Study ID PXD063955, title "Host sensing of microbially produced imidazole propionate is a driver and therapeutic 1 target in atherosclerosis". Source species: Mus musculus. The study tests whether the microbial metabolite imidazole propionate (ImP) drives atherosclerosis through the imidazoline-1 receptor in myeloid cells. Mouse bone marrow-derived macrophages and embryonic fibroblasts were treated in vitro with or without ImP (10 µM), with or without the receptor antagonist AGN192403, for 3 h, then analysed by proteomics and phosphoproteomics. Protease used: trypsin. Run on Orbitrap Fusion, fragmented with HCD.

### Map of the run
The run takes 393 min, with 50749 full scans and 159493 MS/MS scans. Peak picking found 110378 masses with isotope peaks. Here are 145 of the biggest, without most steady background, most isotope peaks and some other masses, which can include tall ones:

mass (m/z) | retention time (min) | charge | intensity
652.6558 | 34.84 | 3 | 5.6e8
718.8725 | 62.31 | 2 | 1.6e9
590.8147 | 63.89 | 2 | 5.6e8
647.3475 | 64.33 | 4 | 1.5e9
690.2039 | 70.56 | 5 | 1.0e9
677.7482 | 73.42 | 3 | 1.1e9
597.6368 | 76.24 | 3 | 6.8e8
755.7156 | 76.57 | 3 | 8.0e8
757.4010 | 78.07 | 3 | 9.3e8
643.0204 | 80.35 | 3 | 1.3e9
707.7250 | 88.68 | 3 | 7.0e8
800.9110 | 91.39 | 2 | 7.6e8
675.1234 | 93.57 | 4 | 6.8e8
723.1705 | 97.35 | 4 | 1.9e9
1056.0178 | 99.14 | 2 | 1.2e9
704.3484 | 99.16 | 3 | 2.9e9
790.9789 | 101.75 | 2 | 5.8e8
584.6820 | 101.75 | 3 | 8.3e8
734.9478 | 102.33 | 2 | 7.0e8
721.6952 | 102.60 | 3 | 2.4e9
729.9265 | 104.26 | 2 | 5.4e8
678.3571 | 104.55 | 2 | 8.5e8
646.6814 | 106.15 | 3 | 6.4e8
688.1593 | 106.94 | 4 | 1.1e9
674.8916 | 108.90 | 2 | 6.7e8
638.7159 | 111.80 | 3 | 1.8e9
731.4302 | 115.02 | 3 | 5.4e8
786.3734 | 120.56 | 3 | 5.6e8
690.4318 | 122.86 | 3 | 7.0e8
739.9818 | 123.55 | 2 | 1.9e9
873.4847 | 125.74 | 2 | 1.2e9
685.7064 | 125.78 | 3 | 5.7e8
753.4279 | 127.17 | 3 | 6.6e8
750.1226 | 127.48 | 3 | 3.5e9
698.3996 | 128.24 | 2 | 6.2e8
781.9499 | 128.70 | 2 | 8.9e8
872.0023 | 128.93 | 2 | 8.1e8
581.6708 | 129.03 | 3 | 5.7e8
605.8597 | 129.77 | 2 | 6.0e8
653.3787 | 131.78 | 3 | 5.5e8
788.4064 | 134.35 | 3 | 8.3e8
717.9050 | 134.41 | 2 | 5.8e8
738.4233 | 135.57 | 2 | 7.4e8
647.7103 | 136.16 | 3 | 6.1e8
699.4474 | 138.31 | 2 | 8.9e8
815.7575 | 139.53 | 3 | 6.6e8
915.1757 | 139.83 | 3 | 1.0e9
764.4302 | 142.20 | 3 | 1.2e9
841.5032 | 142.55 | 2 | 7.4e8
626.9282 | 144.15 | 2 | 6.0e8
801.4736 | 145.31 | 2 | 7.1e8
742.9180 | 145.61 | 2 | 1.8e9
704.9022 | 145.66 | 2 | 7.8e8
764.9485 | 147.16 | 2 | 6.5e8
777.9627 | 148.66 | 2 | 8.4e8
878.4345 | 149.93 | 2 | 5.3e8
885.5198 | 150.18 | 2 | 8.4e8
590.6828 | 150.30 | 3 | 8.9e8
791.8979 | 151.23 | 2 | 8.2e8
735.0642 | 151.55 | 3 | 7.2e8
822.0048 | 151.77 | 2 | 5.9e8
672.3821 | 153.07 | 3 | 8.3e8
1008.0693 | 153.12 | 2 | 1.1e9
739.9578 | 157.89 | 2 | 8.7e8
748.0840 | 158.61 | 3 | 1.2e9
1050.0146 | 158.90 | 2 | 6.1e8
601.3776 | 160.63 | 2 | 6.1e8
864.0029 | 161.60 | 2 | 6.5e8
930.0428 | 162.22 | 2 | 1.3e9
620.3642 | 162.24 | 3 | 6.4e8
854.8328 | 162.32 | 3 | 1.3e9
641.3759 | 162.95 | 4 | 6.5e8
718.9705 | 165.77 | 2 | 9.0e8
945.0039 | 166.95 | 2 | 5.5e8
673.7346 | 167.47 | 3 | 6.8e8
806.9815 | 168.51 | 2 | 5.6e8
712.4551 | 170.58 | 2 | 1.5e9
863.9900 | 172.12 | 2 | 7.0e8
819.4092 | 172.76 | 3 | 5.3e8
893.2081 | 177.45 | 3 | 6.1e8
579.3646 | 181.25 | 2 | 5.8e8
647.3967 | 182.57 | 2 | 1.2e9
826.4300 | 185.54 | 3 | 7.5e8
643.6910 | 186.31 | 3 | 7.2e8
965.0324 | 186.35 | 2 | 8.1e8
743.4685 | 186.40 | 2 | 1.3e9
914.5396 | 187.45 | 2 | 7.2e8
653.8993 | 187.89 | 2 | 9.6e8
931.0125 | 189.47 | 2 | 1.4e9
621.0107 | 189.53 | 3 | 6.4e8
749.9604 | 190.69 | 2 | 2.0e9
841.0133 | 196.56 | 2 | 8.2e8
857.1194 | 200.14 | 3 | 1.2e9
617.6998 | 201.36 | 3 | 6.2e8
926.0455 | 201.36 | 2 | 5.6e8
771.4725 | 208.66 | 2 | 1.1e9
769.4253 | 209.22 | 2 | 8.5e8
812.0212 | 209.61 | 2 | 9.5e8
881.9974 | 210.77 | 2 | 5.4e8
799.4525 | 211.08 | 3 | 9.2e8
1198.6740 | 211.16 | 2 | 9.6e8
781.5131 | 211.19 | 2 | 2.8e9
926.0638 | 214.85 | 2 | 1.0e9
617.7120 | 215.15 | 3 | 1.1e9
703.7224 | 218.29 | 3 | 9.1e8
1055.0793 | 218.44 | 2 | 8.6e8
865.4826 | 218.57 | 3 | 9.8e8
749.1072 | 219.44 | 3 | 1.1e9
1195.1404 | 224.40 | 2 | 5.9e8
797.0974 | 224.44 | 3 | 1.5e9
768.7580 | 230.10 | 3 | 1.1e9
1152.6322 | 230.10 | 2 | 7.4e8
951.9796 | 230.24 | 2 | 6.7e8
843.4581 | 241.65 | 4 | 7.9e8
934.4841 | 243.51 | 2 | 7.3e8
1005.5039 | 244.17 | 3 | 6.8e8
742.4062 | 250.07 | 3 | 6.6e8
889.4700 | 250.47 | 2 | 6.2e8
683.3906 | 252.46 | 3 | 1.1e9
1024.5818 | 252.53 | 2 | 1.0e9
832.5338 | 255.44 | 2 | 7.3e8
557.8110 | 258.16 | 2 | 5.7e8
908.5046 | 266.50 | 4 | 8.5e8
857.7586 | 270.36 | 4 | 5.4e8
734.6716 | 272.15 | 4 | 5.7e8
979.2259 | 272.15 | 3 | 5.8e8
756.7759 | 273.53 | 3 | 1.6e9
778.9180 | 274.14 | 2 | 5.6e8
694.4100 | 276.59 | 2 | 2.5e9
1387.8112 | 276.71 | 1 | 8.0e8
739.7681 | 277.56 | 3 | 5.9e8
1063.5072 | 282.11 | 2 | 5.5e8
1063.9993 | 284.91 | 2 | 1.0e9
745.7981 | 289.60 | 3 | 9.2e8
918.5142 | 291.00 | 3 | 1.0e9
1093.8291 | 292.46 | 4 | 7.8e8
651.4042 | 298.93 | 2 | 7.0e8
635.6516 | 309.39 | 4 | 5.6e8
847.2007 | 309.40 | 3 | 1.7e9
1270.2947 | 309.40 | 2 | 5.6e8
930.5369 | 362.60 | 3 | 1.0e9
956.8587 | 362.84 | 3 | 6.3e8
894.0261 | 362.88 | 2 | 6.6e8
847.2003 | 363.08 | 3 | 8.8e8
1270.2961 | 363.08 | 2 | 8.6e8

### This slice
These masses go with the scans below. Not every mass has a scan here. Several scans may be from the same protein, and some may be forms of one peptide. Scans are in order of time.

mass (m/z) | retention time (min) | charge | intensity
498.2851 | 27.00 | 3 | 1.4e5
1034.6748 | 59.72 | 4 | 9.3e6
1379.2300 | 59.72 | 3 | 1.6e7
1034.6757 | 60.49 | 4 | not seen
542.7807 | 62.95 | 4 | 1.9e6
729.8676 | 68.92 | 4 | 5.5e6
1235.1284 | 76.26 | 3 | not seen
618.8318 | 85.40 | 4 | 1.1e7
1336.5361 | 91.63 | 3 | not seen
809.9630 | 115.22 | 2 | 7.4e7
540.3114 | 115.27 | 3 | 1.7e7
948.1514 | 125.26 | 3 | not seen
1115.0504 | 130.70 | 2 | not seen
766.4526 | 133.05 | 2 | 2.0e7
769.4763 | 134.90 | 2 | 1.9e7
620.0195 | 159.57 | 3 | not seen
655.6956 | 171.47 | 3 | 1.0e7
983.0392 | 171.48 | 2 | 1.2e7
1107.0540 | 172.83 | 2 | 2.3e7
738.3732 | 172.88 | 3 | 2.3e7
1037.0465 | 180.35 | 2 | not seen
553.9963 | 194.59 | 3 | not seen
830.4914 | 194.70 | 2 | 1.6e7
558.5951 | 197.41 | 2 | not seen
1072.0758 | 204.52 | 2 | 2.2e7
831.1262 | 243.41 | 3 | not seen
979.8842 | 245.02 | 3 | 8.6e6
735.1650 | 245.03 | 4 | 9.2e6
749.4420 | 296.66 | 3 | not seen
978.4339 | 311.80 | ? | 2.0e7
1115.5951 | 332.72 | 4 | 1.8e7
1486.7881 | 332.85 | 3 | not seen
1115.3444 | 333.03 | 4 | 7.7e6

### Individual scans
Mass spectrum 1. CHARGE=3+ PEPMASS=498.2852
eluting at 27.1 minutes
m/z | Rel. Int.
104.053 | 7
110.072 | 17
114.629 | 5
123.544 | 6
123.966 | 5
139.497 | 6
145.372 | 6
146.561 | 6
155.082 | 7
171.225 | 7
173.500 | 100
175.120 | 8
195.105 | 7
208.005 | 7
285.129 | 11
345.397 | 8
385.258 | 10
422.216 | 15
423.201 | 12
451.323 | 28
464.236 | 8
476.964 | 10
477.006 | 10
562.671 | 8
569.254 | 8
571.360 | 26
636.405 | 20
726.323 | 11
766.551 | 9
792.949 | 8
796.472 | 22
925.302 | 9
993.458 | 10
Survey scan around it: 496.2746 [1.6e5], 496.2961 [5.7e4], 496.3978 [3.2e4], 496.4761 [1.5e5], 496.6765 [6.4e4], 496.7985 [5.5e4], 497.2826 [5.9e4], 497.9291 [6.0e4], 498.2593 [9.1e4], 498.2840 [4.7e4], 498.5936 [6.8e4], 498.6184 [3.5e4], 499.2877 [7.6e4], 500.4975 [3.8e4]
Possible sequences: unknown

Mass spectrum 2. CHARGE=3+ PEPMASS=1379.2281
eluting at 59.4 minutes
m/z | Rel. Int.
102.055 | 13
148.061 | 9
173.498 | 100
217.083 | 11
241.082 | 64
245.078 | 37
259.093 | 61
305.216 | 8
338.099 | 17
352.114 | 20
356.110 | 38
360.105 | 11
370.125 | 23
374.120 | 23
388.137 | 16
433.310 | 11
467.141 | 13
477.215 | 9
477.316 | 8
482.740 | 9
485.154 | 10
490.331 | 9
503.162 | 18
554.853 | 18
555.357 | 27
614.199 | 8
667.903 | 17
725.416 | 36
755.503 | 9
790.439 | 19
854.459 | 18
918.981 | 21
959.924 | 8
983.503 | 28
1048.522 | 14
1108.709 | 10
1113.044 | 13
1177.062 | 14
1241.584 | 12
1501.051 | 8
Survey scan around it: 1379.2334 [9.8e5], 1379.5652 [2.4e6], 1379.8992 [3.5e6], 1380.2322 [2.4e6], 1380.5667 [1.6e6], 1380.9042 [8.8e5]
Possible sequences: {"(tmtpro)-KK(tmtpro)NEPEDEEEEEEEEEEEDDEEEEEDEE": 0.90}
Protein: High mobility group protein B2 (Hmgb2, P30681)
Assigned peaks:
102.055 immonium E
148.061 y1+
259.093 y2-H2O+
305.216 whole tag
360.105 EDD internal
370.125 EEE-H2O internal
374.120 y3-H2O+
388.137 EEE internal
433.310 b1+
490.331 b3++
503.162 y4-H2O+
554.853 b4++
667.903 b6++
725.416 b7++
854.459 b9++
918.981 b10++
983.503 b11++
1108.709 b4+
1177.062 b14++
1241.584 b15++

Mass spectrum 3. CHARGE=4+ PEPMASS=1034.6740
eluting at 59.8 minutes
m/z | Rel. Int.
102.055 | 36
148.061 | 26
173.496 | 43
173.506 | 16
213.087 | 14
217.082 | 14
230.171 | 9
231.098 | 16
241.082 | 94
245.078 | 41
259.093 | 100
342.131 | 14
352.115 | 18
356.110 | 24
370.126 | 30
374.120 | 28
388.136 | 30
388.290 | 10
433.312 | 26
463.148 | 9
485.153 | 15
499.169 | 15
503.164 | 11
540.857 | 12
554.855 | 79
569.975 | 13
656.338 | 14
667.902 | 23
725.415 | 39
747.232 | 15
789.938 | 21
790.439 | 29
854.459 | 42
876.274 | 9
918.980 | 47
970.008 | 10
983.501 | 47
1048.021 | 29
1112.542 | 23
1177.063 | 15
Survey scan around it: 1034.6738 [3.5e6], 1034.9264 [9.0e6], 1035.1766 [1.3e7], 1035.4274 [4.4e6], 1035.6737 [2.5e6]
Same neutral mass as scan 2, in a different charge state and at about the same time. Shared peaks include that scan's b4++, b6++, b7++, b9++, b10++, b11++, b14++ and y1+.
Possible sequences: {"(tmtpro)-KK(tmtpro)NEPEDEEEEEEEEEEEDDEEEEEDEE": 0.90}
Protein: High mobility group protein B2 (Hmgb2, P30681)
Assigned peaks:
102.055 immonium E
148.061 y1+
217.082 ED-CO internal
245.078 ED internal
259.093 y2-H2O+
342.131 PED internal
370.126 EEE-H2O internal
374.120 y3-H2O+
388.136 EEE internal
433.312 b1+
503.164 y4-H2O+
554.855 b4++
569.975 b9+++
667.902 b6++
725.415 b7++
789.938 b8++
790.439 b8++ iso1
854.459 b9++
918.980 b10++
983.501 b11++
1048.021 b12++
1112.542 b13++
1177.063 b14++

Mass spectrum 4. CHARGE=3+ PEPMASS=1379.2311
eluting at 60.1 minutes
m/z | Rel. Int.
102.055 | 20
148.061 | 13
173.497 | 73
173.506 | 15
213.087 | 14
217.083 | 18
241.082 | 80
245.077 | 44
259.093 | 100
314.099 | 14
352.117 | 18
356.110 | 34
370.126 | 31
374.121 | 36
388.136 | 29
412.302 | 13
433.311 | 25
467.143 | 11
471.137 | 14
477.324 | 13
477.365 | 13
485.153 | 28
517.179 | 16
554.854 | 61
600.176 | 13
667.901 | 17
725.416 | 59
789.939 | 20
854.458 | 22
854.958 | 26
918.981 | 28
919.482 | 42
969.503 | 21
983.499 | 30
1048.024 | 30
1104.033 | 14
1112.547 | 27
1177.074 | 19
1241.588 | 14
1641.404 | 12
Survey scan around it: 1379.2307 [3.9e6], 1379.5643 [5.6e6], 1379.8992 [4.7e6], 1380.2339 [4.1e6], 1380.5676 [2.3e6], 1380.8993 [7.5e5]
Same neutral mass as scan 3, in a different charge state and at about the same time. Recurring here: that scan's b8++, b9++, b10++, b11++, b12++, b13++, b14++ and y1+.
Possible sequences: {"(tmtpro)-KK(tmtpro)NEPEDEEEEEEEEEEEDDEEEEEDEE": 0.90}
Protein: High mobility group protein B2 (Hmgb2, P30681)
Assigned peaks:
102.055 immonium E
148.061 y1+
217.083 ED-CO internal
245.077 ED internal
259.093 y2-H2O+
370.126 EEE-H2O internal
374.121 y3-H2O+
388.136 EEE internal
433.311 b1+
517.179 EEEE internal
554.854 b4++
667.901 b6++
725.416 b7++
789.939 b8++
854.458 b9++
854.958 b9++ iso1
918.981 b10++
919.482 b10++ iso1
983.499 b11++
1048.024 b12++
1104.033 b13-NH3++
1112.547 b13++
1177.074 b14++
1241.588 b15++

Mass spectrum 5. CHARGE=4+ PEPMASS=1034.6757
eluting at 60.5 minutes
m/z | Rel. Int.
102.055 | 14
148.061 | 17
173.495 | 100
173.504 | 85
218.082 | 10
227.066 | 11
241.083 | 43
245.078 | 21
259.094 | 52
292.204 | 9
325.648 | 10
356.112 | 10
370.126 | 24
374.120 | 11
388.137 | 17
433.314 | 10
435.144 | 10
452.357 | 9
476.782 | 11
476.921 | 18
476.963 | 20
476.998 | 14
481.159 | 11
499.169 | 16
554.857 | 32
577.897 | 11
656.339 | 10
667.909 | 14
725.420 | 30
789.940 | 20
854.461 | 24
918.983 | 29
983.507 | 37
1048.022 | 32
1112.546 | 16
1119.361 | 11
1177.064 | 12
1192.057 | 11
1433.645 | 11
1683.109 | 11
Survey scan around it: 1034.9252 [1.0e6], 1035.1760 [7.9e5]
The same neutral mass as scan 4, at another charge and at about the same time. The peaks in common include that scan's b8++, b9++, b10++, b11++, b12++, b13++, b14++ and y1+.
Possible sequences: {"(tmtpro)-KK(tmtpro)NEPEDEEEEEEEEEEEDDEEEEEDEE": 0.90}
Protein: High mobility group protein B2 (Hmgb2, P30681)
Assigned peaks:
102.055 immonium E
148.061 y1+
259.094 y2-H2O+
370.126 EEE-H2O internal
374.120 y3-H2O+
388.137 EEE internal
433.314 b1+
554.857 b4++
667.909 b6++
725.420 b7++
789.940 b8++
854.461 b9++
918.983 b10++
983.507 b11++
1048.022 b12++
1112.546 b13++
1177.064 b14++

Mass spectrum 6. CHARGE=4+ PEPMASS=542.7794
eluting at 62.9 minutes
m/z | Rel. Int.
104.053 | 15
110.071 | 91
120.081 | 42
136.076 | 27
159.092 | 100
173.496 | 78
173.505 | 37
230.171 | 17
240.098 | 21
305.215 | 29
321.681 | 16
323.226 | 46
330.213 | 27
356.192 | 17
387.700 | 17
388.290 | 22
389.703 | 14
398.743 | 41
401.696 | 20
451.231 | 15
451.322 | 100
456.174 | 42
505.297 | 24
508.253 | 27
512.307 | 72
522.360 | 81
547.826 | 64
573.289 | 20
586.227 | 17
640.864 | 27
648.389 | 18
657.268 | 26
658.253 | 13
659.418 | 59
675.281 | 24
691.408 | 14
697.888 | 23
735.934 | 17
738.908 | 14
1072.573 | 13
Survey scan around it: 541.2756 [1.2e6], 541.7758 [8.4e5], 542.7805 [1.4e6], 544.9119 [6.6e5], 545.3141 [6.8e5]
Possible sequences: {"QQTDMAVNWAGGLHHAK(tmtpro)": 0.99}
Protein: Histone deacetylase 2 (Hdac2, P70288)
Assigned peaks:
104.053 immonium M
110.071 immonium H
159.092 immonium W
240.098 b2-NH3+
305.215 whole tag
330.213 y3++
398.743 y4++
451.322 y1+
456.174 b4-NH3+
512.307 y7++
522.360 y2+
547.826 y8++
586.227 b5-H2O+
640.864 y9++
657.268 b6-H2O+
658.253 b6-NH3+
659.418 y3+
675.281 b6+
697.888 y10++
738.908 y11-NH3++

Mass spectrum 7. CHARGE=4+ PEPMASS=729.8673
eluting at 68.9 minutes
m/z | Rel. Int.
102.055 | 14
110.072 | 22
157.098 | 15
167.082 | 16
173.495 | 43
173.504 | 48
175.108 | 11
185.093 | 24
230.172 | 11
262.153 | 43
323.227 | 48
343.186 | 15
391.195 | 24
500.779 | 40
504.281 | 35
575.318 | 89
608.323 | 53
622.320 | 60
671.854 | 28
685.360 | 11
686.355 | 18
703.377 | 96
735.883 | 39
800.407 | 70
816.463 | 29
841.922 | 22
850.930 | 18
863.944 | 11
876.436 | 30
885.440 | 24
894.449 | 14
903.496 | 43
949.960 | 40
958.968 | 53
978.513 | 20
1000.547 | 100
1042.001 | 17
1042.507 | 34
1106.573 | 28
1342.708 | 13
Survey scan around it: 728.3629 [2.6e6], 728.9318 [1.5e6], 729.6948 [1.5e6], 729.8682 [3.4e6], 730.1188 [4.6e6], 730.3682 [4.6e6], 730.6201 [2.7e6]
Possible sequences: {"(tmtpro)-TTSPATDAGHVQETSEPSLQALESR": 0.99}
Protein: Aminoacyl tRNA synthase complex-interacting multifunctional protein 2 (Aimp2, Q8R010)
Assigned peaks:
102.055 immonium E
110.072 immonium H
157.098 SP-CO internal
167.082 SP-H2O internal
185.093 SP internal
262.153 y2+
343.186 y6-H2O++
391.195 y3+
500.779 y9++
504.281 y4+
575.318 y5+
622.320 b10++
671.854 b11++
685.360 y6-H2O+
686.355 y6-NH3+
703.377 y6+
735.883 b12++
800.407 b13++
816.463 y7+
841.922 b14-H2O++
850.930 b14++
885.440 b15-H2O++
894.449 b15++
903.496 y8+
949.960 b16-H2O++
958.968 b16++
978.513 b7+
1000.547 y9+
1042.001 b18-H2O++
1042.507 b18-NH3++
1106.573 b9+
1342.708 b11+

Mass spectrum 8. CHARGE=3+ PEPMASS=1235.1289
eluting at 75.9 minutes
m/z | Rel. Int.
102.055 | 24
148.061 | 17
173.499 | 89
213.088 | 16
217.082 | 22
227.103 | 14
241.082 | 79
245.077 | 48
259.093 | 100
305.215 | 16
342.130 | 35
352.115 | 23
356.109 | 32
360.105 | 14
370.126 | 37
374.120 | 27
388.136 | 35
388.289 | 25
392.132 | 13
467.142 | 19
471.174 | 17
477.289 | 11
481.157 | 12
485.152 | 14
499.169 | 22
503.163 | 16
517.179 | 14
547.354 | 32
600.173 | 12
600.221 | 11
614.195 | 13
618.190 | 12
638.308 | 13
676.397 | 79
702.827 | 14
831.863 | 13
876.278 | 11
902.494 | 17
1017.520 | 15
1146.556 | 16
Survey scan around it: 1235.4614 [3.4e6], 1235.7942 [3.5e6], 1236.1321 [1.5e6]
Relative to scan 2, the neutral mass is about 432.30 Da lighter. Shared peaks include scan 2's y1+. Shifted by that mass, divided by the ion's charge: that scan's b4+ to 676.397 (b3+ here), b9++ to 638.308 (b8++ here), b10++ to 702.827 (b9++ here).
Possible sequences: {"K(tmtpro)NEPEDEEEEEEEEEEEDDEEEEEDEE": 0.75, "(tmtpro)-KNEPEDEEEEEEEEEEEDDEEEEEDEE": 0.15}
The site of the modification is ambiguous.
Protein: High mobility group protein B2 (Hmgb2, P30681)
Assigned peaks for the first candidate:
102.055 immonium E
148.061 y1+
259.093 y2-H2O+
305.215 whole tag
342.130 PED internal
360.105 EDD internal
370.126 EEE-H2O internal
374.120 y3-H2O+
388.136 EEE internal
392.132 y3+
471.174 EPED internal
503.163 y4-H2O+
517.179 EEEE internal
547.354 b2+
638.308 b8++
676.397 b3+
702.827 b9++
831.863 b11++
902.494 b5+
1017.520 b6+
1146.556 b7+

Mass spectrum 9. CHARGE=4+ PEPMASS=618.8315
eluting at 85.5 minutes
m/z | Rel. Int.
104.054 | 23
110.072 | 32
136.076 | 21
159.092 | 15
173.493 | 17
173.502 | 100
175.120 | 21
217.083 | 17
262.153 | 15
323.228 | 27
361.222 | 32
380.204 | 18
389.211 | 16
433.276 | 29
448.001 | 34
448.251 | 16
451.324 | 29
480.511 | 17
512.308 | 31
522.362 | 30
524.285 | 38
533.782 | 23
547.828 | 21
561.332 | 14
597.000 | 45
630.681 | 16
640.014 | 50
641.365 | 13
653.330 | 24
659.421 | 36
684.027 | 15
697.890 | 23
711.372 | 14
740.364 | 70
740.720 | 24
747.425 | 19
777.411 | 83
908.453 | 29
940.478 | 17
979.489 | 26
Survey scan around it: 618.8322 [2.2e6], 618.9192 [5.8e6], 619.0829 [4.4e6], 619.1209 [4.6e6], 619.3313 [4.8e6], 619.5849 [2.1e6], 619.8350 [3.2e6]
Compared with scan 6, the neutral mass is about 304.21 Da heavier. Recurring here: that scan's y1+, y2+, y3+, y7++, y8++ and y10++. Moved by the same mass: scan 6's b6+ to 979.489.
Possible sequences: {"(tmtpro)-QQTDMAVNWAGGLHHAK(tmtpro)": 0.99}
Protein: Histone deacetylase 2 (Hdac2, P70288)
Assigned peaks:
104.054 immonium M
110.072 immonium H
159.092 immonium W
433.276 b1+
451.324 y1+
512.308 y7++
522.362 y2+
547.828 y8++
561.332 b2+
659.421 y3+
697.890 y10++
747.425 y11++
777.411 b4+
908.453 b5+
979.489 b6+

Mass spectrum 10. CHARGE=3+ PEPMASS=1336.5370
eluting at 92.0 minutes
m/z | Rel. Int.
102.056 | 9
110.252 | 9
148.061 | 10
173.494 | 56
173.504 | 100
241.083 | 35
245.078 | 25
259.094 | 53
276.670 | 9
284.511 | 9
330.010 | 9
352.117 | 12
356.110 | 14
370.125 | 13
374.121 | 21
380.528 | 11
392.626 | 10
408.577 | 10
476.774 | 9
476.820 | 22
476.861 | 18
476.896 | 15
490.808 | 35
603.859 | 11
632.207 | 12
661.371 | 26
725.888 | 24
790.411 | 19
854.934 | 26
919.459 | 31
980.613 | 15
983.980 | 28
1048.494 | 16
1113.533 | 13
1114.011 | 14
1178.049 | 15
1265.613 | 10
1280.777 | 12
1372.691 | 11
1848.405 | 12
Against scan 2, this peptide measures about 128.07 Da lighter. The peaks in common include scan 2's y1+. Shifted by that mass, divided by the ion's charge: scan 2's b4++ to 490.808 (b3++ here), b6++ to 603.859 (b5++ here), b7++ to 661.371 (b6++ here), b9++ to 790.411 (b8++ here), b10++ to 854.934 (b9++ here).
Possible sequences: {"(tmtpro)-K(tmtpro)NEPEDEEEEEEEEEEEDDEEEEEDEE": 0.90}
Protein: High mobility group protein B2 (Hmgb2, P30681)
Assigned peaks:
102.056 immonium E
148.061 y1+
245.078 ED internal
259.094 y2-H2O+
374.121 y3-H2O+
490.808 b3++
603.859 b5++
632.207 y5-H2O+
661.371 b6++
725.888 b7++
790.411 b8++
854.934 b9++
919.459 b10++
980.613 b3+
983.980 b11++
1048.494 b12++

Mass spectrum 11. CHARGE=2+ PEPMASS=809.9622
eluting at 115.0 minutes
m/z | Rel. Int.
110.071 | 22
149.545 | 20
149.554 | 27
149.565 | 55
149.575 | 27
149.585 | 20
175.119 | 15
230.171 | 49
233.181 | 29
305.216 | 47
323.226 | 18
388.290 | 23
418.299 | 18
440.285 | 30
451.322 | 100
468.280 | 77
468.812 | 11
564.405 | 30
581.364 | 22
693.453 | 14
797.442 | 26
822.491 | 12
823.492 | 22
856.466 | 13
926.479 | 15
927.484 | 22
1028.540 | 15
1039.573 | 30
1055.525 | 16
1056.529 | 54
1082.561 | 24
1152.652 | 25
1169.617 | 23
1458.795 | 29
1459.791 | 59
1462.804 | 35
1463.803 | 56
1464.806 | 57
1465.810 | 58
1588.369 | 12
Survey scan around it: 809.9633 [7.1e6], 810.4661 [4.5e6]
Possible sequences: {"(tmtpro)-LYTDLEEK(tmtpro)": 0.50, "(tmtpro)-LYTDELEK(tmtpro)": 0.45}
The order of two neighbouring residues is in doubt.
Protein: Thyroid hormone receptor interactor 11 (Trip11, B2RY51), if the peptide is right
Assigned peaks for the first candidate:
305.216 whole tag
418.299 b1+
451.322 y1+
581.364 b2+
797.442 b4+
822.491 y4+
1039.573 b6+

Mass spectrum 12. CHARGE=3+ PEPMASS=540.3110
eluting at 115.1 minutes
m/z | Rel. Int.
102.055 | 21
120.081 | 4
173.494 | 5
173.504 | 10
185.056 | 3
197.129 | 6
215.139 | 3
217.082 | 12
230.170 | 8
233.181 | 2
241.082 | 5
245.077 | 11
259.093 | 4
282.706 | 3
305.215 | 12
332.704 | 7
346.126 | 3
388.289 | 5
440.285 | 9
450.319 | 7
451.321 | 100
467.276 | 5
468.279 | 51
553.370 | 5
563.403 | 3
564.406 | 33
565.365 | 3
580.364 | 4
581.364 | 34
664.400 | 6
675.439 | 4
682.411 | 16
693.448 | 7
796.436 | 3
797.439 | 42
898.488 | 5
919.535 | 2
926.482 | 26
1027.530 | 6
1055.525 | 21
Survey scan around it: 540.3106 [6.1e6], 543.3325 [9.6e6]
Possible sequences: {"(tmtpro)-LYTDELEK(tmtpro)": 0.40, "(tmtpro)-LYTDLEEK(tmtpro)": 0.30, "something unlisted": 0.30}
The order of two neighbouring residues is in doubt.
Assigned peaks for the first candidate:
102.055 immonium E
217.082 TD internal
245.077 DE internal
305.215 whole tag
346.126 TDE internal
451.321 y1+
553.370 a2+
580.364 y2+
581.364 b2+
664.400 b3-H2O+
675.439 y3-H2O+
682.411 b3+
693.448 y3+
797.439 b4+
898.488 a5+
926.482 b5+

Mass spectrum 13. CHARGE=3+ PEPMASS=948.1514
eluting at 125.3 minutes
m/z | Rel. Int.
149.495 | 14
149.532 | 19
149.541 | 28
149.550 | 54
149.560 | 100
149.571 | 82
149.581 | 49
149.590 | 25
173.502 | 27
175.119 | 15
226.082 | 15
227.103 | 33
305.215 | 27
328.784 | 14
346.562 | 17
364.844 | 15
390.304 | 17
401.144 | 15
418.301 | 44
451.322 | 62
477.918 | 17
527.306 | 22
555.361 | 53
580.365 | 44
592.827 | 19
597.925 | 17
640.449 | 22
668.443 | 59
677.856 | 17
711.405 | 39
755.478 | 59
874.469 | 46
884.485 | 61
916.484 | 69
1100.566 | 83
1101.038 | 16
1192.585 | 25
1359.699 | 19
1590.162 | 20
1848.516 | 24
Possible sequences: {"(tmtpro)-LHISPSNMTNQNTPEYMEK(tmtpro)": 0.99}
Protein: Histone deacetylase 2 (Hdac2, P70288)
Assigned peaks:
227.103 PE internal
305.215 whole tag
390.304 a1+
418.301 b1+
451.322 y1+
527.306 b7++
555.361 b2+
580.365 y2+
592.827 b8++
640.449 a3+
668.443 b3+
711.405 y3+
755.478 b4+
874.469 y4+
1100.566 y6+

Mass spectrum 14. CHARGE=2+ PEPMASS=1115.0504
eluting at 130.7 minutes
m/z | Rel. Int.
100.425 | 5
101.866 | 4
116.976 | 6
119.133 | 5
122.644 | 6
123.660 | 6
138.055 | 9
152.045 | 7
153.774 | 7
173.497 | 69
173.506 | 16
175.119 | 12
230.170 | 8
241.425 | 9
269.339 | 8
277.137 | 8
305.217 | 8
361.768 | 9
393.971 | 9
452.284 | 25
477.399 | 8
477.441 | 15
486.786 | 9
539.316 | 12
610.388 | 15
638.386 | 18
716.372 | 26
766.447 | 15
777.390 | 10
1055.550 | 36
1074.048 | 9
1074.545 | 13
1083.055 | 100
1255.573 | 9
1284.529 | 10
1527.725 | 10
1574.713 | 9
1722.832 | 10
Possible sequences: {"(tmtpro)-FSVQTM(ox)C(cam)PIEGEGNIAR": 0.90}
Protein: Aminoacyl tRNA synthase complex-interacting multifunctional protein 2 (Aimp2, Q8R010)
Assigned peaks:
175.119 y1+
305.217 whole tag
452.284 b1+
539.316 b2+
610.388 a3+
638.386 b3+
716.372 y7+
766.447 b4+
1055.550 y10+
1083.055 parent-CH4SO++
1527.725 y14-CH4SO+
1574.713 y14-NH3+

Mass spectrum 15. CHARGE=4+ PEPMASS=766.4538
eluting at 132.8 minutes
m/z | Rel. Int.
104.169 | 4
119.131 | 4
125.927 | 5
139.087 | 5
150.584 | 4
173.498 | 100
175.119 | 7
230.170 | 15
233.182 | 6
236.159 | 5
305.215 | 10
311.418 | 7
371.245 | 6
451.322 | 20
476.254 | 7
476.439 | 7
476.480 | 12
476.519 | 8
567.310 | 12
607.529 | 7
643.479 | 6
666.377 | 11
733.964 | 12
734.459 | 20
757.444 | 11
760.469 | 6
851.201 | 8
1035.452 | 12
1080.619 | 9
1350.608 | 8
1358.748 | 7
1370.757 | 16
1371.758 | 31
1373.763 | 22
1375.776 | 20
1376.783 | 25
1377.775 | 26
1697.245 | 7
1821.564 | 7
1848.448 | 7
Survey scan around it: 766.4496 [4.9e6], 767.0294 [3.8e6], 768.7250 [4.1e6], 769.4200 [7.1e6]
Possible sequences: unidentified

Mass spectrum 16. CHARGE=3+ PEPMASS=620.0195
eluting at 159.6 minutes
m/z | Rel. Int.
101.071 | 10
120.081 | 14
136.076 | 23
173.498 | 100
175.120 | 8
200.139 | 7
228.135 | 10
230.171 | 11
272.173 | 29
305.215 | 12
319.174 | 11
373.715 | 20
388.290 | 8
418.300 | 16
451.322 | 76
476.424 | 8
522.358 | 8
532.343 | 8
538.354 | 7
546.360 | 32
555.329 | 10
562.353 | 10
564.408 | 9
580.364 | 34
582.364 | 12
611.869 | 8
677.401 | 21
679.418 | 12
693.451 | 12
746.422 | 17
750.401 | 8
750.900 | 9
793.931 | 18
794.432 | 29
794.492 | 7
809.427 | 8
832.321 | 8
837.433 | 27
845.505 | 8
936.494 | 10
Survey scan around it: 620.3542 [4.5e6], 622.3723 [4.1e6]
Possible sequences: {"(tmtpro)-LQMC(cam)VQTLEK(tmtpro)": 0.99}
Protein: Thyroid hormone receptor interactor 11 (Trip11, B2RY51)
Assigned peaks:
101.071 immonium Q
305.215 whole tag
418.300 b1+
451.322 y1+
546.360 b2+
562.353 y2-H2O+
580.364 y2+
677.401 b3+
693.451 y3+
794.492 y4+
837.433 b4+
936.494 b5+

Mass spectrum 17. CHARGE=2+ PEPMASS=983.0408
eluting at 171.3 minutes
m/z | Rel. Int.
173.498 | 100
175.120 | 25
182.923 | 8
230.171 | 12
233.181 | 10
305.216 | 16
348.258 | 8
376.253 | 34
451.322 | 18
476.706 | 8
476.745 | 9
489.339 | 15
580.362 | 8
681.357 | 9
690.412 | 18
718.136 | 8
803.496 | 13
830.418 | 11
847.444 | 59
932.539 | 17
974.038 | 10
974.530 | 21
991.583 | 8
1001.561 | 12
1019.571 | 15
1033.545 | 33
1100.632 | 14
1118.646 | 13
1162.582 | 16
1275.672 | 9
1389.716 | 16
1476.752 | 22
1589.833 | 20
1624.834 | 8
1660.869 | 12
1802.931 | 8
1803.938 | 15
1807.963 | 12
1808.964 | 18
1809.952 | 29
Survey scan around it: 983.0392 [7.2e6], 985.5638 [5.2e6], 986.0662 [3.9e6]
Possible sequences: {"(tmtpro)-ALSNLESVPGGYNALR": 0.99}
Protein: Ubiquilin-4 (Ubqln4, Q99NB8)
Assigned peaks:
175.120 y1+
305.216 whole tag
348.258 a1+
376.253 b1+
489.339 b2+
690.412 b4+
803.496 b5+
830.418 y8-NH3+
847.444 y8+
932.539 b6+
974.038 parent-H2O++
974.530 parent-NH3++
991.583 a7+
1001.561 b7-H2O+
1019.571 b7+
1033.545 y10+
1100.632 b8-H2O+
1118.646 b8+
1162.582 y11+
1275.672 y12+
1389.716 y13+
1476.752 y14+
1589.833 y15+
1660.869 b14-NH3+

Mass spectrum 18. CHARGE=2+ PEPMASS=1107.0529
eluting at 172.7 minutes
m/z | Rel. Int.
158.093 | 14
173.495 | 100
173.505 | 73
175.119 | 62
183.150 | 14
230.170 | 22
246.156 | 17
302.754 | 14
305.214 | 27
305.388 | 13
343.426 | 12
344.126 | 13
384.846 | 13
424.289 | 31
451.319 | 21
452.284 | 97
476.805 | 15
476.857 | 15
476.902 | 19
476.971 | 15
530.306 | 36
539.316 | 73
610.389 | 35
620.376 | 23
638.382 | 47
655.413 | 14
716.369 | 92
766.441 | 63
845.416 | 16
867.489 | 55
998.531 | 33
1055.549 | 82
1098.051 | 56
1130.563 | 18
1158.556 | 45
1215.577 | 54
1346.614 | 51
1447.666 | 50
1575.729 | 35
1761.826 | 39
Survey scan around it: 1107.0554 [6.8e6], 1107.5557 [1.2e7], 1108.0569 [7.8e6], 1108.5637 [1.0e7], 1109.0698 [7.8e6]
Against scan 14, the neutral mass is about 16.00 Da lighter. Shared peaks include that scan's b1+, b2+, b3+, b4+, y1+, y7+ and y10+.
Possible sequences: {"(tmtpro)-FSVQTMC(cam)PIEGEGNIAR": 0.99}
Protein: Aminoacyl tRNA synthase complex-interacting multifunctional protein 2 (Aimp2, Q8R010)
Assigned peaks:
158.093 y1-NH3+
175.119 y1+
246.156 y2+
305.214 whole tag
424.289 a1+
452.284 b1+
530.306 y5+
539.316 b2+
610.389 a3+
620.376 b3-H2O+
638.382 b3+
716.369 y7+
766.441 b4+
845.416 y8+
867.489 b5+
998.531 b6+
1055.549 y10+
1098.051 parent-H2O++
1130.563 a7+
1158.556 b7+
1215.577 y11+
1346.614 y12+
1447.666 y13+
1575.729 y14+
1761.826 y16+

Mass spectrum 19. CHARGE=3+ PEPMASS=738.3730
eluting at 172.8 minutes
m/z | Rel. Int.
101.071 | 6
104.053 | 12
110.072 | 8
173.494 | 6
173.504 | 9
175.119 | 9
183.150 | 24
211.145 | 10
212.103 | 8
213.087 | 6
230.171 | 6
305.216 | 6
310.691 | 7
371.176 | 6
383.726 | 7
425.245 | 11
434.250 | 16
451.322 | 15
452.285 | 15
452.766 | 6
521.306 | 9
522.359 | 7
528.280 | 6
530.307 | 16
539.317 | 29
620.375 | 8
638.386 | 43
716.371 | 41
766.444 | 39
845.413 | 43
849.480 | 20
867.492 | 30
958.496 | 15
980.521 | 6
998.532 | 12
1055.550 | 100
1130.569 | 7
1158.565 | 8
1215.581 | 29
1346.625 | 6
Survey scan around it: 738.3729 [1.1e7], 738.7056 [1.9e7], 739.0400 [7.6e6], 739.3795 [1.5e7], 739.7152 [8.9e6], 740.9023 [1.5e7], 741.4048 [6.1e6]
Same neutral mass as scan 18, in a different charge state and at about the same time. Recurring here: scan 18's b7+, y1+, y5+, y7+, y8+, y10+, y11+ and y12+.
Possible sequences: {"(tmtpro)-FSVQTMC(cam)PIEGEGNIAR": 0.99}
Protein: Aminoacyl tRNA synthase complex-interacting multifunctional protein 2 (Aimp2, Q8R010)
Assigned peaks:
101.071 immonium Q
104.053 immonium M
175.119 y1+
183.150 PI-CO internal
211.145 PI internal
305.216 whole tag
371.176 C(cam)PI internal
452.285 b1+
521.306 b2-H2O+
528.280 y10++
530.307 y5+
539.317 b2+
620.375 b3-H2O+
638.386 b3+
716.371 y7+
766.444 b4+
845.413 y8+
849.480 b5-H2O+
867.492 b5+
958.496 y9+
980.521 b6-H2O+
998.532 b6+
1055.550 y10+
1130.569 a7+
1158.565 b7+
1215.581 y11+
1346.625 y12+

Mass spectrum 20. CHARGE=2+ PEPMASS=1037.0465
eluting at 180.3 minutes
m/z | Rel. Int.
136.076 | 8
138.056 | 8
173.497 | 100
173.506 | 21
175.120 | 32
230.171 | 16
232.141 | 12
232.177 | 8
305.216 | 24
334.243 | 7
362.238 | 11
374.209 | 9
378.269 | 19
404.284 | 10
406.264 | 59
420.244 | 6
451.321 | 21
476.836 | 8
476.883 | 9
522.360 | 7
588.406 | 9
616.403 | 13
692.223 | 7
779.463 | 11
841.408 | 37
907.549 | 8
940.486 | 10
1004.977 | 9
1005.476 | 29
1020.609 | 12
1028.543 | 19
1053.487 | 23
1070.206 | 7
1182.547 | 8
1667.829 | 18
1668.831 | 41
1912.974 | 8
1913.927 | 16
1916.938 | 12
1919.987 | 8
Possible sequences: {"(tmtpro)-TPIYLQPDTYSSLDR": 0.90}
Protein: RelA-associated inhibitor (Ppp1r13l, Q5I1X5)
Assigned peaks:
136.076 immonium Y
175.120 y1+
305.216 whole tag
374.209 PIY internal
378.269 a1+
406.264 b1+
588.406 a3+
616.403 b3+
779.463 b4+
841.408 y7+
1020.609 b6+
1028.543 parent-NH3++
1053.487 y9+
1667.829 y14+

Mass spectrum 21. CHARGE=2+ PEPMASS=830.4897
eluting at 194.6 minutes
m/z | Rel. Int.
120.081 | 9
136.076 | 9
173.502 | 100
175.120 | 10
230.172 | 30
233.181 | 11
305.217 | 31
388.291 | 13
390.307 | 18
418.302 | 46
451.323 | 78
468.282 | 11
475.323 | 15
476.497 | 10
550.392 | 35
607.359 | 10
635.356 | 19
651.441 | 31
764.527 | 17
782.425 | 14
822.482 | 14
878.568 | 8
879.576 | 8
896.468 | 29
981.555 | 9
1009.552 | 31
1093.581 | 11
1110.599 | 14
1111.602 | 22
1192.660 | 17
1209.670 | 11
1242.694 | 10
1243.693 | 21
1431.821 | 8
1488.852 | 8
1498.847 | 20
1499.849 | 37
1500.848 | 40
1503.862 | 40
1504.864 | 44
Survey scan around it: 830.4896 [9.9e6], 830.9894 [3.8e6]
Possible sequences: {"(tmtpro)-LGC(cam)FNLTVK(tmtpro)": 0.99}
Protein: Histone deacetylase 2 (Hdac2, P70288)
Assigned peaks:
120.081 immonium F
305.217 whole tag
390.307 a1+
418.302 b1+
451.323 y1+
475.323 b2+
550.392 y2+
607.359 a3+
635.356 b3+
651.441 y3+
764.527 y4+
782.425 b4+
878.568 y5+
879.576 y5+ iso1
896.468 b5+
981.555 a6+
1009.552 b6+
1093.581 b7-NH3+
1110.599 b7+
1209.670 b8+
1242.694 y8+

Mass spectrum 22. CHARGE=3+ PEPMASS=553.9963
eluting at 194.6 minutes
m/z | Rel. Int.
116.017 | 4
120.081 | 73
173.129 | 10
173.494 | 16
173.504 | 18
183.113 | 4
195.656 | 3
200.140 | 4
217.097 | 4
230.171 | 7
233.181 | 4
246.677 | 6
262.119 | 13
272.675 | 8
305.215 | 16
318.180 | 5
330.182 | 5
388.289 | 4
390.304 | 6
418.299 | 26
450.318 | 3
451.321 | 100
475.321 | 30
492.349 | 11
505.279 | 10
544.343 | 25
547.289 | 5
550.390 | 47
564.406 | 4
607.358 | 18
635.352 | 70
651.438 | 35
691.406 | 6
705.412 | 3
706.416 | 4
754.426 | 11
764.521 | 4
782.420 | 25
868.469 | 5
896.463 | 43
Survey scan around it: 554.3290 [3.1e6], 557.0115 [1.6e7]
The same neutral mass as scan 21, in a different charge state and at about the same time. Recurring here: scan 21's b2+, b3+, b4+, b5+, y1+, y2+, y3+ and y4+.
Possible sequences: {"(tmtpro)-LGC(cam)FNLTVK(tmtpro)": 0.99}
Protein: Histone deacetylase 2 (Hdac2, P70288)
Assigned peaks:
120.081 immonium F
262.119 FN internal
305.215 whole tag
390.304 a1+
418.299 b1+
451.321 y1+
475.321 b2+
550.390 y2+
607.358 a3+
635.352 b3+
651.438 y3+
754.426 a4+
764.521 y4+
782.420 b4+
868.469 a5+
896.463 b5+

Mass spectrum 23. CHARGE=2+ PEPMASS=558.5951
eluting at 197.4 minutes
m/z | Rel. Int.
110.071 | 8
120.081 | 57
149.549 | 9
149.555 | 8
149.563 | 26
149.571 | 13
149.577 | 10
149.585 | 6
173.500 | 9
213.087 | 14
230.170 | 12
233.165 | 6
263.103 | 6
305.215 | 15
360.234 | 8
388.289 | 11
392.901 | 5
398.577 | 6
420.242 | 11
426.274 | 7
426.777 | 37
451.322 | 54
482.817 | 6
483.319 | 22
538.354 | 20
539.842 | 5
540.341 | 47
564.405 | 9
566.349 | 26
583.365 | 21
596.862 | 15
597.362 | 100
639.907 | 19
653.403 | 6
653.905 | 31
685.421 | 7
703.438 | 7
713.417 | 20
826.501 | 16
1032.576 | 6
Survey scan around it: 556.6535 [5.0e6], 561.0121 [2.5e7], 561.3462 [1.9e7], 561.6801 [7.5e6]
Possible sequences: not identified

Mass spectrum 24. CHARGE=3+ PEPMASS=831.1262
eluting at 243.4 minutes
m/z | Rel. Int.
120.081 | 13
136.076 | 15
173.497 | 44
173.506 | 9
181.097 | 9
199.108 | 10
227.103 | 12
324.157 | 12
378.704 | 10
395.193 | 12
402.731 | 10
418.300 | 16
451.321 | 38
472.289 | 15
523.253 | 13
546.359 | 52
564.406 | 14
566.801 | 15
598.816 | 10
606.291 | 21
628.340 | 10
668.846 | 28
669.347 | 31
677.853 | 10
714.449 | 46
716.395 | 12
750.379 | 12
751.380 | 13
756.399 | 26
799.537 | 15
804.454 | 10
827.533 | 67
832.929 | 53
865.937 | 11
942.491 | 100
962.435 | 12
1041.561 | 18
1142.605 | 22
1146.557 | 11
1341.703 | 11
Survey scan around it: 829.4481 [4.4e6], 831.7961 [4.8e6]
Possible sequences: {"(tmtpro)-LQPALPPEAQTVPELEEVAR": 0.90}
Protein: RelA-associated inhibitor (Ppp1r13l, Q5I1X5)
Assigned peaks:
199.108 PE-CO internal
227.103 PE internal
324.157 PPE internal
395.193 PPEA internal
418.300 b1+
523.253 PPEAQ internal
546.359 b2+
714.449 b4+
716.395 y6+
799.537 a5+
827.533 b5+
832.929 y15++
942.491 y8+
1041.561 y9+
1142.605 y10+
1341.703 y12+

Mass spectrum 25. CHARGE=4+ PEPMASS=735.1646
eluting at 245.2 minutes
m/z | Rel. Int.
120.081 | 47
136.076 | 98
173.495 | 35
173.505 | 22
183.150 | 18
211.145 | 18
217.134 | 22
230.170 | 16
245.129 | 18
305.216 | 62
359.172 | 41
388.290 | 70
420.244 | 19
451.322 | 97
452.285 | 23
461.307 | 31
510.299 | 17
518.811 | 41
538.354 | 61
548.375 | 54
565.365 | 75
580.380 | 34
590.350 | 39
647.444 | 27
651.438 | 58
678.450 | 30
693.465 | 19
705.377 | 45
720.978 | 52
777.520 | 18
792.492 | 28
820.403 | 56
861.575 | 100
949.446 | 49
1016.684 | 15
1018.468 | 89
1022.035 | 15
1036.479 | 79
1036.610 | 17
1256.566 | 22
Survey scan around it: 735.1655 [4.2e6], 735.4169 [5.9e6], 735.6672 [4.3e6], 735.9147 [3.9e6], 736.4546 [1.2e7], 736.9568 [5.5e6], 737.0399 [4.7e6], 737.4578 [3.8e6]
Possible sequences: {"(tmtpro)-DGIDDESYGQIFK(tmtpro)PIISK(tmtpro)": 0.99}
Protein: Histone deacetylase 2 (Hdac2, P70288)
Assigned peaks:
120.081 immonium F
136.076 immonium Y
183.150 PI-CO internal
211.145 PI internal
305.216 whole tag
420.244 b1+
451.322 y1+
538.354 y2+
580.380 y10+++
590.350 b3+
647.444 y6++
651.438 y3+
693.465 IFK(tmtpro) internal
705.377 b4+
720.978 y7++
777.520 y8++
820.403 b5+
861.575 y5+
949.446 b6+
1018.468 b7-H2O+
1036.479 b7+
1256.566 b9+

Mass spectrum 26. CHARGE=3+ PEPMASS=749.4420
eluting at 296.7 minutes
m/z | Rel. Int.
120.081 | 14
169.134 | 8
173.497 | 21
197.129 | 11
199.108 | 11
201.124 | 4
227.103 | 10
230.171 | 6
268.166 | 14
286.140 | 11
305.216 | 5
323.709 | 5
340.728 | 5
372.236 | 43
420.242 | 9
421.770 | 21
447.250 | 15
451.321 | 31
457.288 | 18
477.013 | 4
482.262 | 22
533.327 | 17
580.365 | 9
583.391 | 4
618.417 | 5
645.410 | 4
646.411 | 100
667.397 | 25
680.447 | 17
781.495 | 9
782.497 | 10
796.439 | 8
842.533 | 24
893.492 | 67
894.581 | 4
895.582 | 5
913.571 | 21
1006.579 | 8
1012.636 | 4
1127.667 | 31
Possible sequences: {"(tmtpro)-DLLPVAVDILPESEK(tmtpro)": 0.99}
Protein: Snf2-related CREBBP activator protein (Srcap, A0A087WQ44)
Assigned peaks:
169.134 PV-CO internal
197.129 PV internal
199.108 PE-CO internal
227.103 PE internal
268.166 PVA internal
286.140 AVD internal
305.216 whole tag
420.242 b1+
447.250 y5++
451.321 y1+
482.262 PVAVD internal
533.327 b2+
580.365 y2+
618.417 a3+
646.411 b3+
667.397 y3+
796.439 y4+
842.533 b5+
893.492 y5+
913.571 b6+
1006.579 y6+
1012.636 b7+
1127.667 b8+

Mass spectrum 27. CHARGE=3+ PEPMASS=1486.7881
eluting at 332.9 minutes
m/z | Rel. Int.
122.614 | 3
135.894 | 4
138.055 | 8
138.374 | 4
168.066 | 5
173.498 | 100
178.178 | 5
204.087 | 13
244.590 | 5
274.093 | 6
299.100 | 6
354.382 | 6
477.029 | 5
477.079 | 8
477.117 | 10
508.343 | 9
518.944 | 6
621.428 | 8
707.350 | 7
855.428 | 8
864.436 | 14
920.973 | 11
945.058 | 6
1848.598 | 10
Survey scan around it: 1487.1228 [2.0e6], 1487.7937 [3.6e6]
Possible sequences: {"(tmtpro)-MIHTPDADLDVTNILQADEPTTLATNTLDLNSVLGK(tmtpro)": 0.60, "something unlisted": 0.40}
Protein: Aminoacyl tRNA synthase complex-interacting multifunctional protein 2 (Aimp2, Q8R010), if the peptide is right
Assigned peaks:
508.343 y2+
621.428 y3+
707.350 b10++
855.428 b13-H2O++
864.436 b13++
920.973 b14++

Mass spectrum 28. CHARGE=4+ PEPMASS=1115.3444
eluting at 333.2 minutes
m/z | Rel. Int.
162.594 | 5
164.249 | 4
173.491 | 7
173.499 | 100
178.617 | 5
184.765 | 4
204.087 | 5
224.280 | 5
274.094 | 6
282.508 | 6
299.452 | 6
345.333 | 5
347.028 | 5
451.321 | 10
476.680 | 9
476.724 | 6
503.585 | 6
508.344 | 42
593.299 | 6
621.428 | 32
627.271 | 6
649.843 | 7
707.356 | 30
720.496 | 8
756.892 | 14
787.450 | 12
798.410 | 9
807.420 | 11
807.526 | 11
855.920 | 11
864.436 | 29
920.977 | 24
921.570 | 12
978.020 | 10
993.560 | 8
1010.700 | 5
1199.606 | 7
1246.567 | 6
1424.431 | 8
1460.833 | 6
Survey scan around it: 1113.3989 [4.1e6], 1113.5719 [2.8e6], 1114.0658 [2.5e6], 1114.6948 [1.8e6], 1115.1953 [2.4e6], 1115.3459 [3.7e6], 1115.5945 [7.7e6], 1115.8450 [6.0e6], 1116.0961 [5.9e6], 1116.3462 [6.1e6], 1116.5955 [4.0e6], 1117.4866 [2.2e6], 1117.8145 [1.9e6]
Possible sequences: {"(tmtpro)-MIHTPDADLDVTNILQADEPTTLATNTLDLNSVLGK(tmtpro)": 0.90}
Protein: Aminoacyl tRNA synthase complex-interacting multifunctional protein 2 (Aimp2, Q8R010)
Assigned peaks:
451.321 y1+
508.344 y2+
593.299 b8++
621.428 y3+
649.843 b9++
707.356 b10++
720.496 y4+
756.892 b11++
787.450 b4+
798.410 b12-H2O++
807.420 b12++
807.526 y5+
855.920 b13-NH3++
864.436 b13++
920.977 b14++
921.570 y6+
1460.833 y11-NH3+

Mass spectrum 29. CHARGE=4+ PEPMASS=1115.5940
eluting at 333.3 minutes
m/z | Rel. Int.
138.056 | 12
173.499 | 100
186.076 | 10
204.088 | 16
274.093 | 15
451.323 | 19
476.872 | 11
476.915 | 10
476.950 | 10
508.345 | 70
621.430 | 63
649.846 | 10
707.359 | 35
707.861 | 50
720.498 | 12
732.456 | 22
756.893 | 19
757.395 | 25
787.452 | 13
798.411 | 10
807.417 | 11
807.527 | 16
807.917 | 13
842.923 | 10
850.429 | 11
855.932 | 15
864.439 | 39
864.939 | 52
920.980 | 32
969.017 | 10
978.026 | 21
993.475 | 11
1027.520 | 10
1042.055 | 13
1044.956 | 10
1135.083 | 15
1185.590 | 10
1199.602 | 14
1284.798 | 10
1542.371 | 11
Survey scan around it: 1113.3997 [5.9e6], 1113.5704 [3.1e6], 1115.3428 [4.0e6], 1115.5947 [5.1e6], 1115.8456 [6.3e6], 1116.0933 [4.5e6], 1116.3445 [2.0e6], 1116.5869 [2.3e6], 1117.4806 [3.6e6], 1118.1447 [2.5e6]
Compared with scan 28, the neutral mass is about 1.00 Da heavier. Shared peaks include that scan's b12++, b13++, b14++, y1+, y2+, y3+, y4+ and y5+.
Possible sequences: {"(tmtpro)-MIHTPDADLDVTNILQ(deam)ADEPTTLATNTLDLNSVLGK(tmtpro)": 0.55, "(tmtpro)-MIHTPDADLDVTN(deam)ILQADEPTTLATNTLDLNSVLGK(tmtpro)": 0.15, "something unlisted": 0.30}
The site of the modification is ambiguous.
Protein: Aminoacyl tRNA synthase complex-interacting multifunctional protein 2 (Aimp2, Q8R010), if the peptide is right
Assigned peaks for the first candidate:
451.323 y1+
508.345 y2+
621.430 y3+
649.846 b9++
707.359 b10++
707.861 b10++ iso1
720.498 y4+
756.893 b11++
757.395 b11++ iso1
787.452 b4+
798.411 b12-H2O++
807.417 b12++
807.527 y5+
807.917 b12++ iso1
855.932 b13-NH3++
864.439 b13++
864.939 b13++ iso1
920.980 b14++
969.017 b15-NH3++
1042.055 b16++
1135.083 b18++
1185.590 b8+
1199.602 b19++

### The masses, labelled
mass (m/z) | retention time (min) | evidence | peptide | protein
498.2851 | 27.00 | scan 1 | no label | -
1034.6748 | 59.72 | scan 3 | (tmtpro)-KK(tmtpro)NEPEDEEEEEEEEEEEDDEEEEEDEE | Hmgb2
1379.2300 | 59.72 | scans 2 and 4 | (tmtpro)-KK(tmtpro)NEPEDEEEEEEEEEEEDDEEEEEDEE | Hmgb2
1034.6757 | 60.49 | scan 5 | (tmtpro)-KK(tmtpro)NEPEDEEEEEEEEEEEDDEEEEEDEE | Hmgb2
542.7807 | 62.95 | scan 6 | QQTDMAVNWAGGLHHAK(tmtpro) | Hdac2
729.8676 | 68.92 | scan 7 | (tmtpro)-TTSPATDAGHVQETSEPSLQALESR | Aimp2
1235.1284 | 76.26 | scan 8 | K(tmtpro)NEPEDEEEEEEEEEEEDDEEEEEDEE (site uncertain) | Hmgb2
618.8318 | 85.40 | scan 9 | (tmtpro)-QQTDMAVNWAGGLHHAK(tmtpro) | Hdac2
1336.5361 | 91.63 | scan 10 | (tmtpro)-K(tmtpro)NEPEDEEEEEEEEEEEDDEEEEEDEE | Hmgb2
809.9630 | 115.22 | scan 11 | (tmtpro)-LYTDLEEK(tmtpro) (uncertain) | Trip11, if the peptide is right
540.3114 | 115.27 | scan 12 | (tmtpro)-LYTDELEK(tmtpro) (only a guess) | -
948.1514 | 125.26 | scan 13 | (tmtpro)-LHISPSNMTNQNTPEYMEK(tmtpro) | Hdac2
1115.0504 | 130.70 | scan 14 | (tmtpro)-FSVQTM(ox)C(cam)PIEGEGNIAR | Aimp2
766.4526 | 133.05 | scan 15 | no label | -
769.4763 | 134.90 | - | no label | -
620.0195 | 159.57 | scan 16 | (tmtpro)-LQMC(cam)VQTLEK(tmtpro) | Trip11
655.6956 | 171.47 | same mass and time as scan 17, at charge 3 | (tmtpro)-ALSNLESVPGGYNALR | Ubqln4
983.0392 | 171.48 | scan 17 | (tmtpro)-ALSNLESVPGGYNALR | Ubqln4
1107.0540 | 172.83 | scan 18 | (tmtpro)-FSVQTMC(cam)PIEGEGNIAR | Aimp2
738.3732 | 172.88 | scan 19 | (tmtpro)-FSVQTMC(cam)PIEGEGNIAR | Aimp2
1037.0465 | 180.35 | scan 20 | (tmtpro)-TPIYLQPDTYSSLDR | Ppp1r13l
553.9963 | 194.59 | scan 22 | (tmtpro)-LGC(cam)FNLTVK(tmtpro) | Hdac2
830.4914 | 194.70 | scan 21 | (tmtpro)-LGC(cam)FNLTVK(tmtpro) | Hdac2
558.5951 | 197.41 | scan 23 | no label | -
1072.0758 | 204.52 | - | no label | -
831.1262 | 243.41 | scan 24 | (tmtpro)-LQPALPPEAQTVPELEEVAR | Ppp1r13l
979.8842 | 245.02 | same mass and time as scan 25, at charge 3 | (tmtpro)-DGIDDESYGQIFK(tmtpro)PIISK(tmtpro) | Hdac2
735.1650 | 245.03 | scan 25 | (tmtpro)-DGIDDESYGQIFK(tmtpro)PIISK(tmtpro) | Hdac2
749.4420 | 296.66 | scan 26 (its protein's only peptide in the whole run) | (tmtpro)-DLLPVAVDILPESEK(tmtpro) | Srcap (rests on one peptide)
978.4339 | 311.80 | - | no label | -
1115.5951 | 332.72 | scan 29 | (tmtpro)-MIHTPDADLDVTNILQ(deam)ADEPTTLATNTLDLNSVLGK(tmtpro) (uncertain) | Aimp2, if the peptide is right
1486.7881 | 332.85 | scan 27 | (tmtpro)-MIHTPDADLDVTNILQADEPTTLATNTLDLNSVLGK(tmtpro) (uncertain) | Aimp2, if the peptide is right
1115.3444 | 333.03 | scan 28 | (tmtpro)-MIHTPDADLDVTNILQADEPTTLATNTLDLNSVLGK(tmtpro) | Aimp2

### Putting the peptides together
- Scans 2, 3, 4, 5, 8 and 10: 2 peptides of High mobility group protein B2 (Hmgb2, P30681). These scans cover residues 183-210 of its 210 residues.
- Scans 6, 9, 13, 21, 22 and 25: 4 peptides of Histone deacetylase 2 (Hdac2, P70288). These scans cover residues 128-144, 231-248, 272-280 and 344-362 of its 488 residues.
- Scans 7, 14, 18, 19 and 28: 3 peptides of Aminoacyl tRNA synthase complex-interacting multifunctional protein 2 (Aimp2, Q8R010). These scans cover residues 34-58, 79-114 and 199-215 of its 320 residues. Scans 27 and 29 may belong here too.
- Scans 20 and 24: 2 peptides of RelA-associated inhibitor (Ppp1r13l, Q5I1X5). These scans cover residues 123-137 and 489-508 of its 824 residues.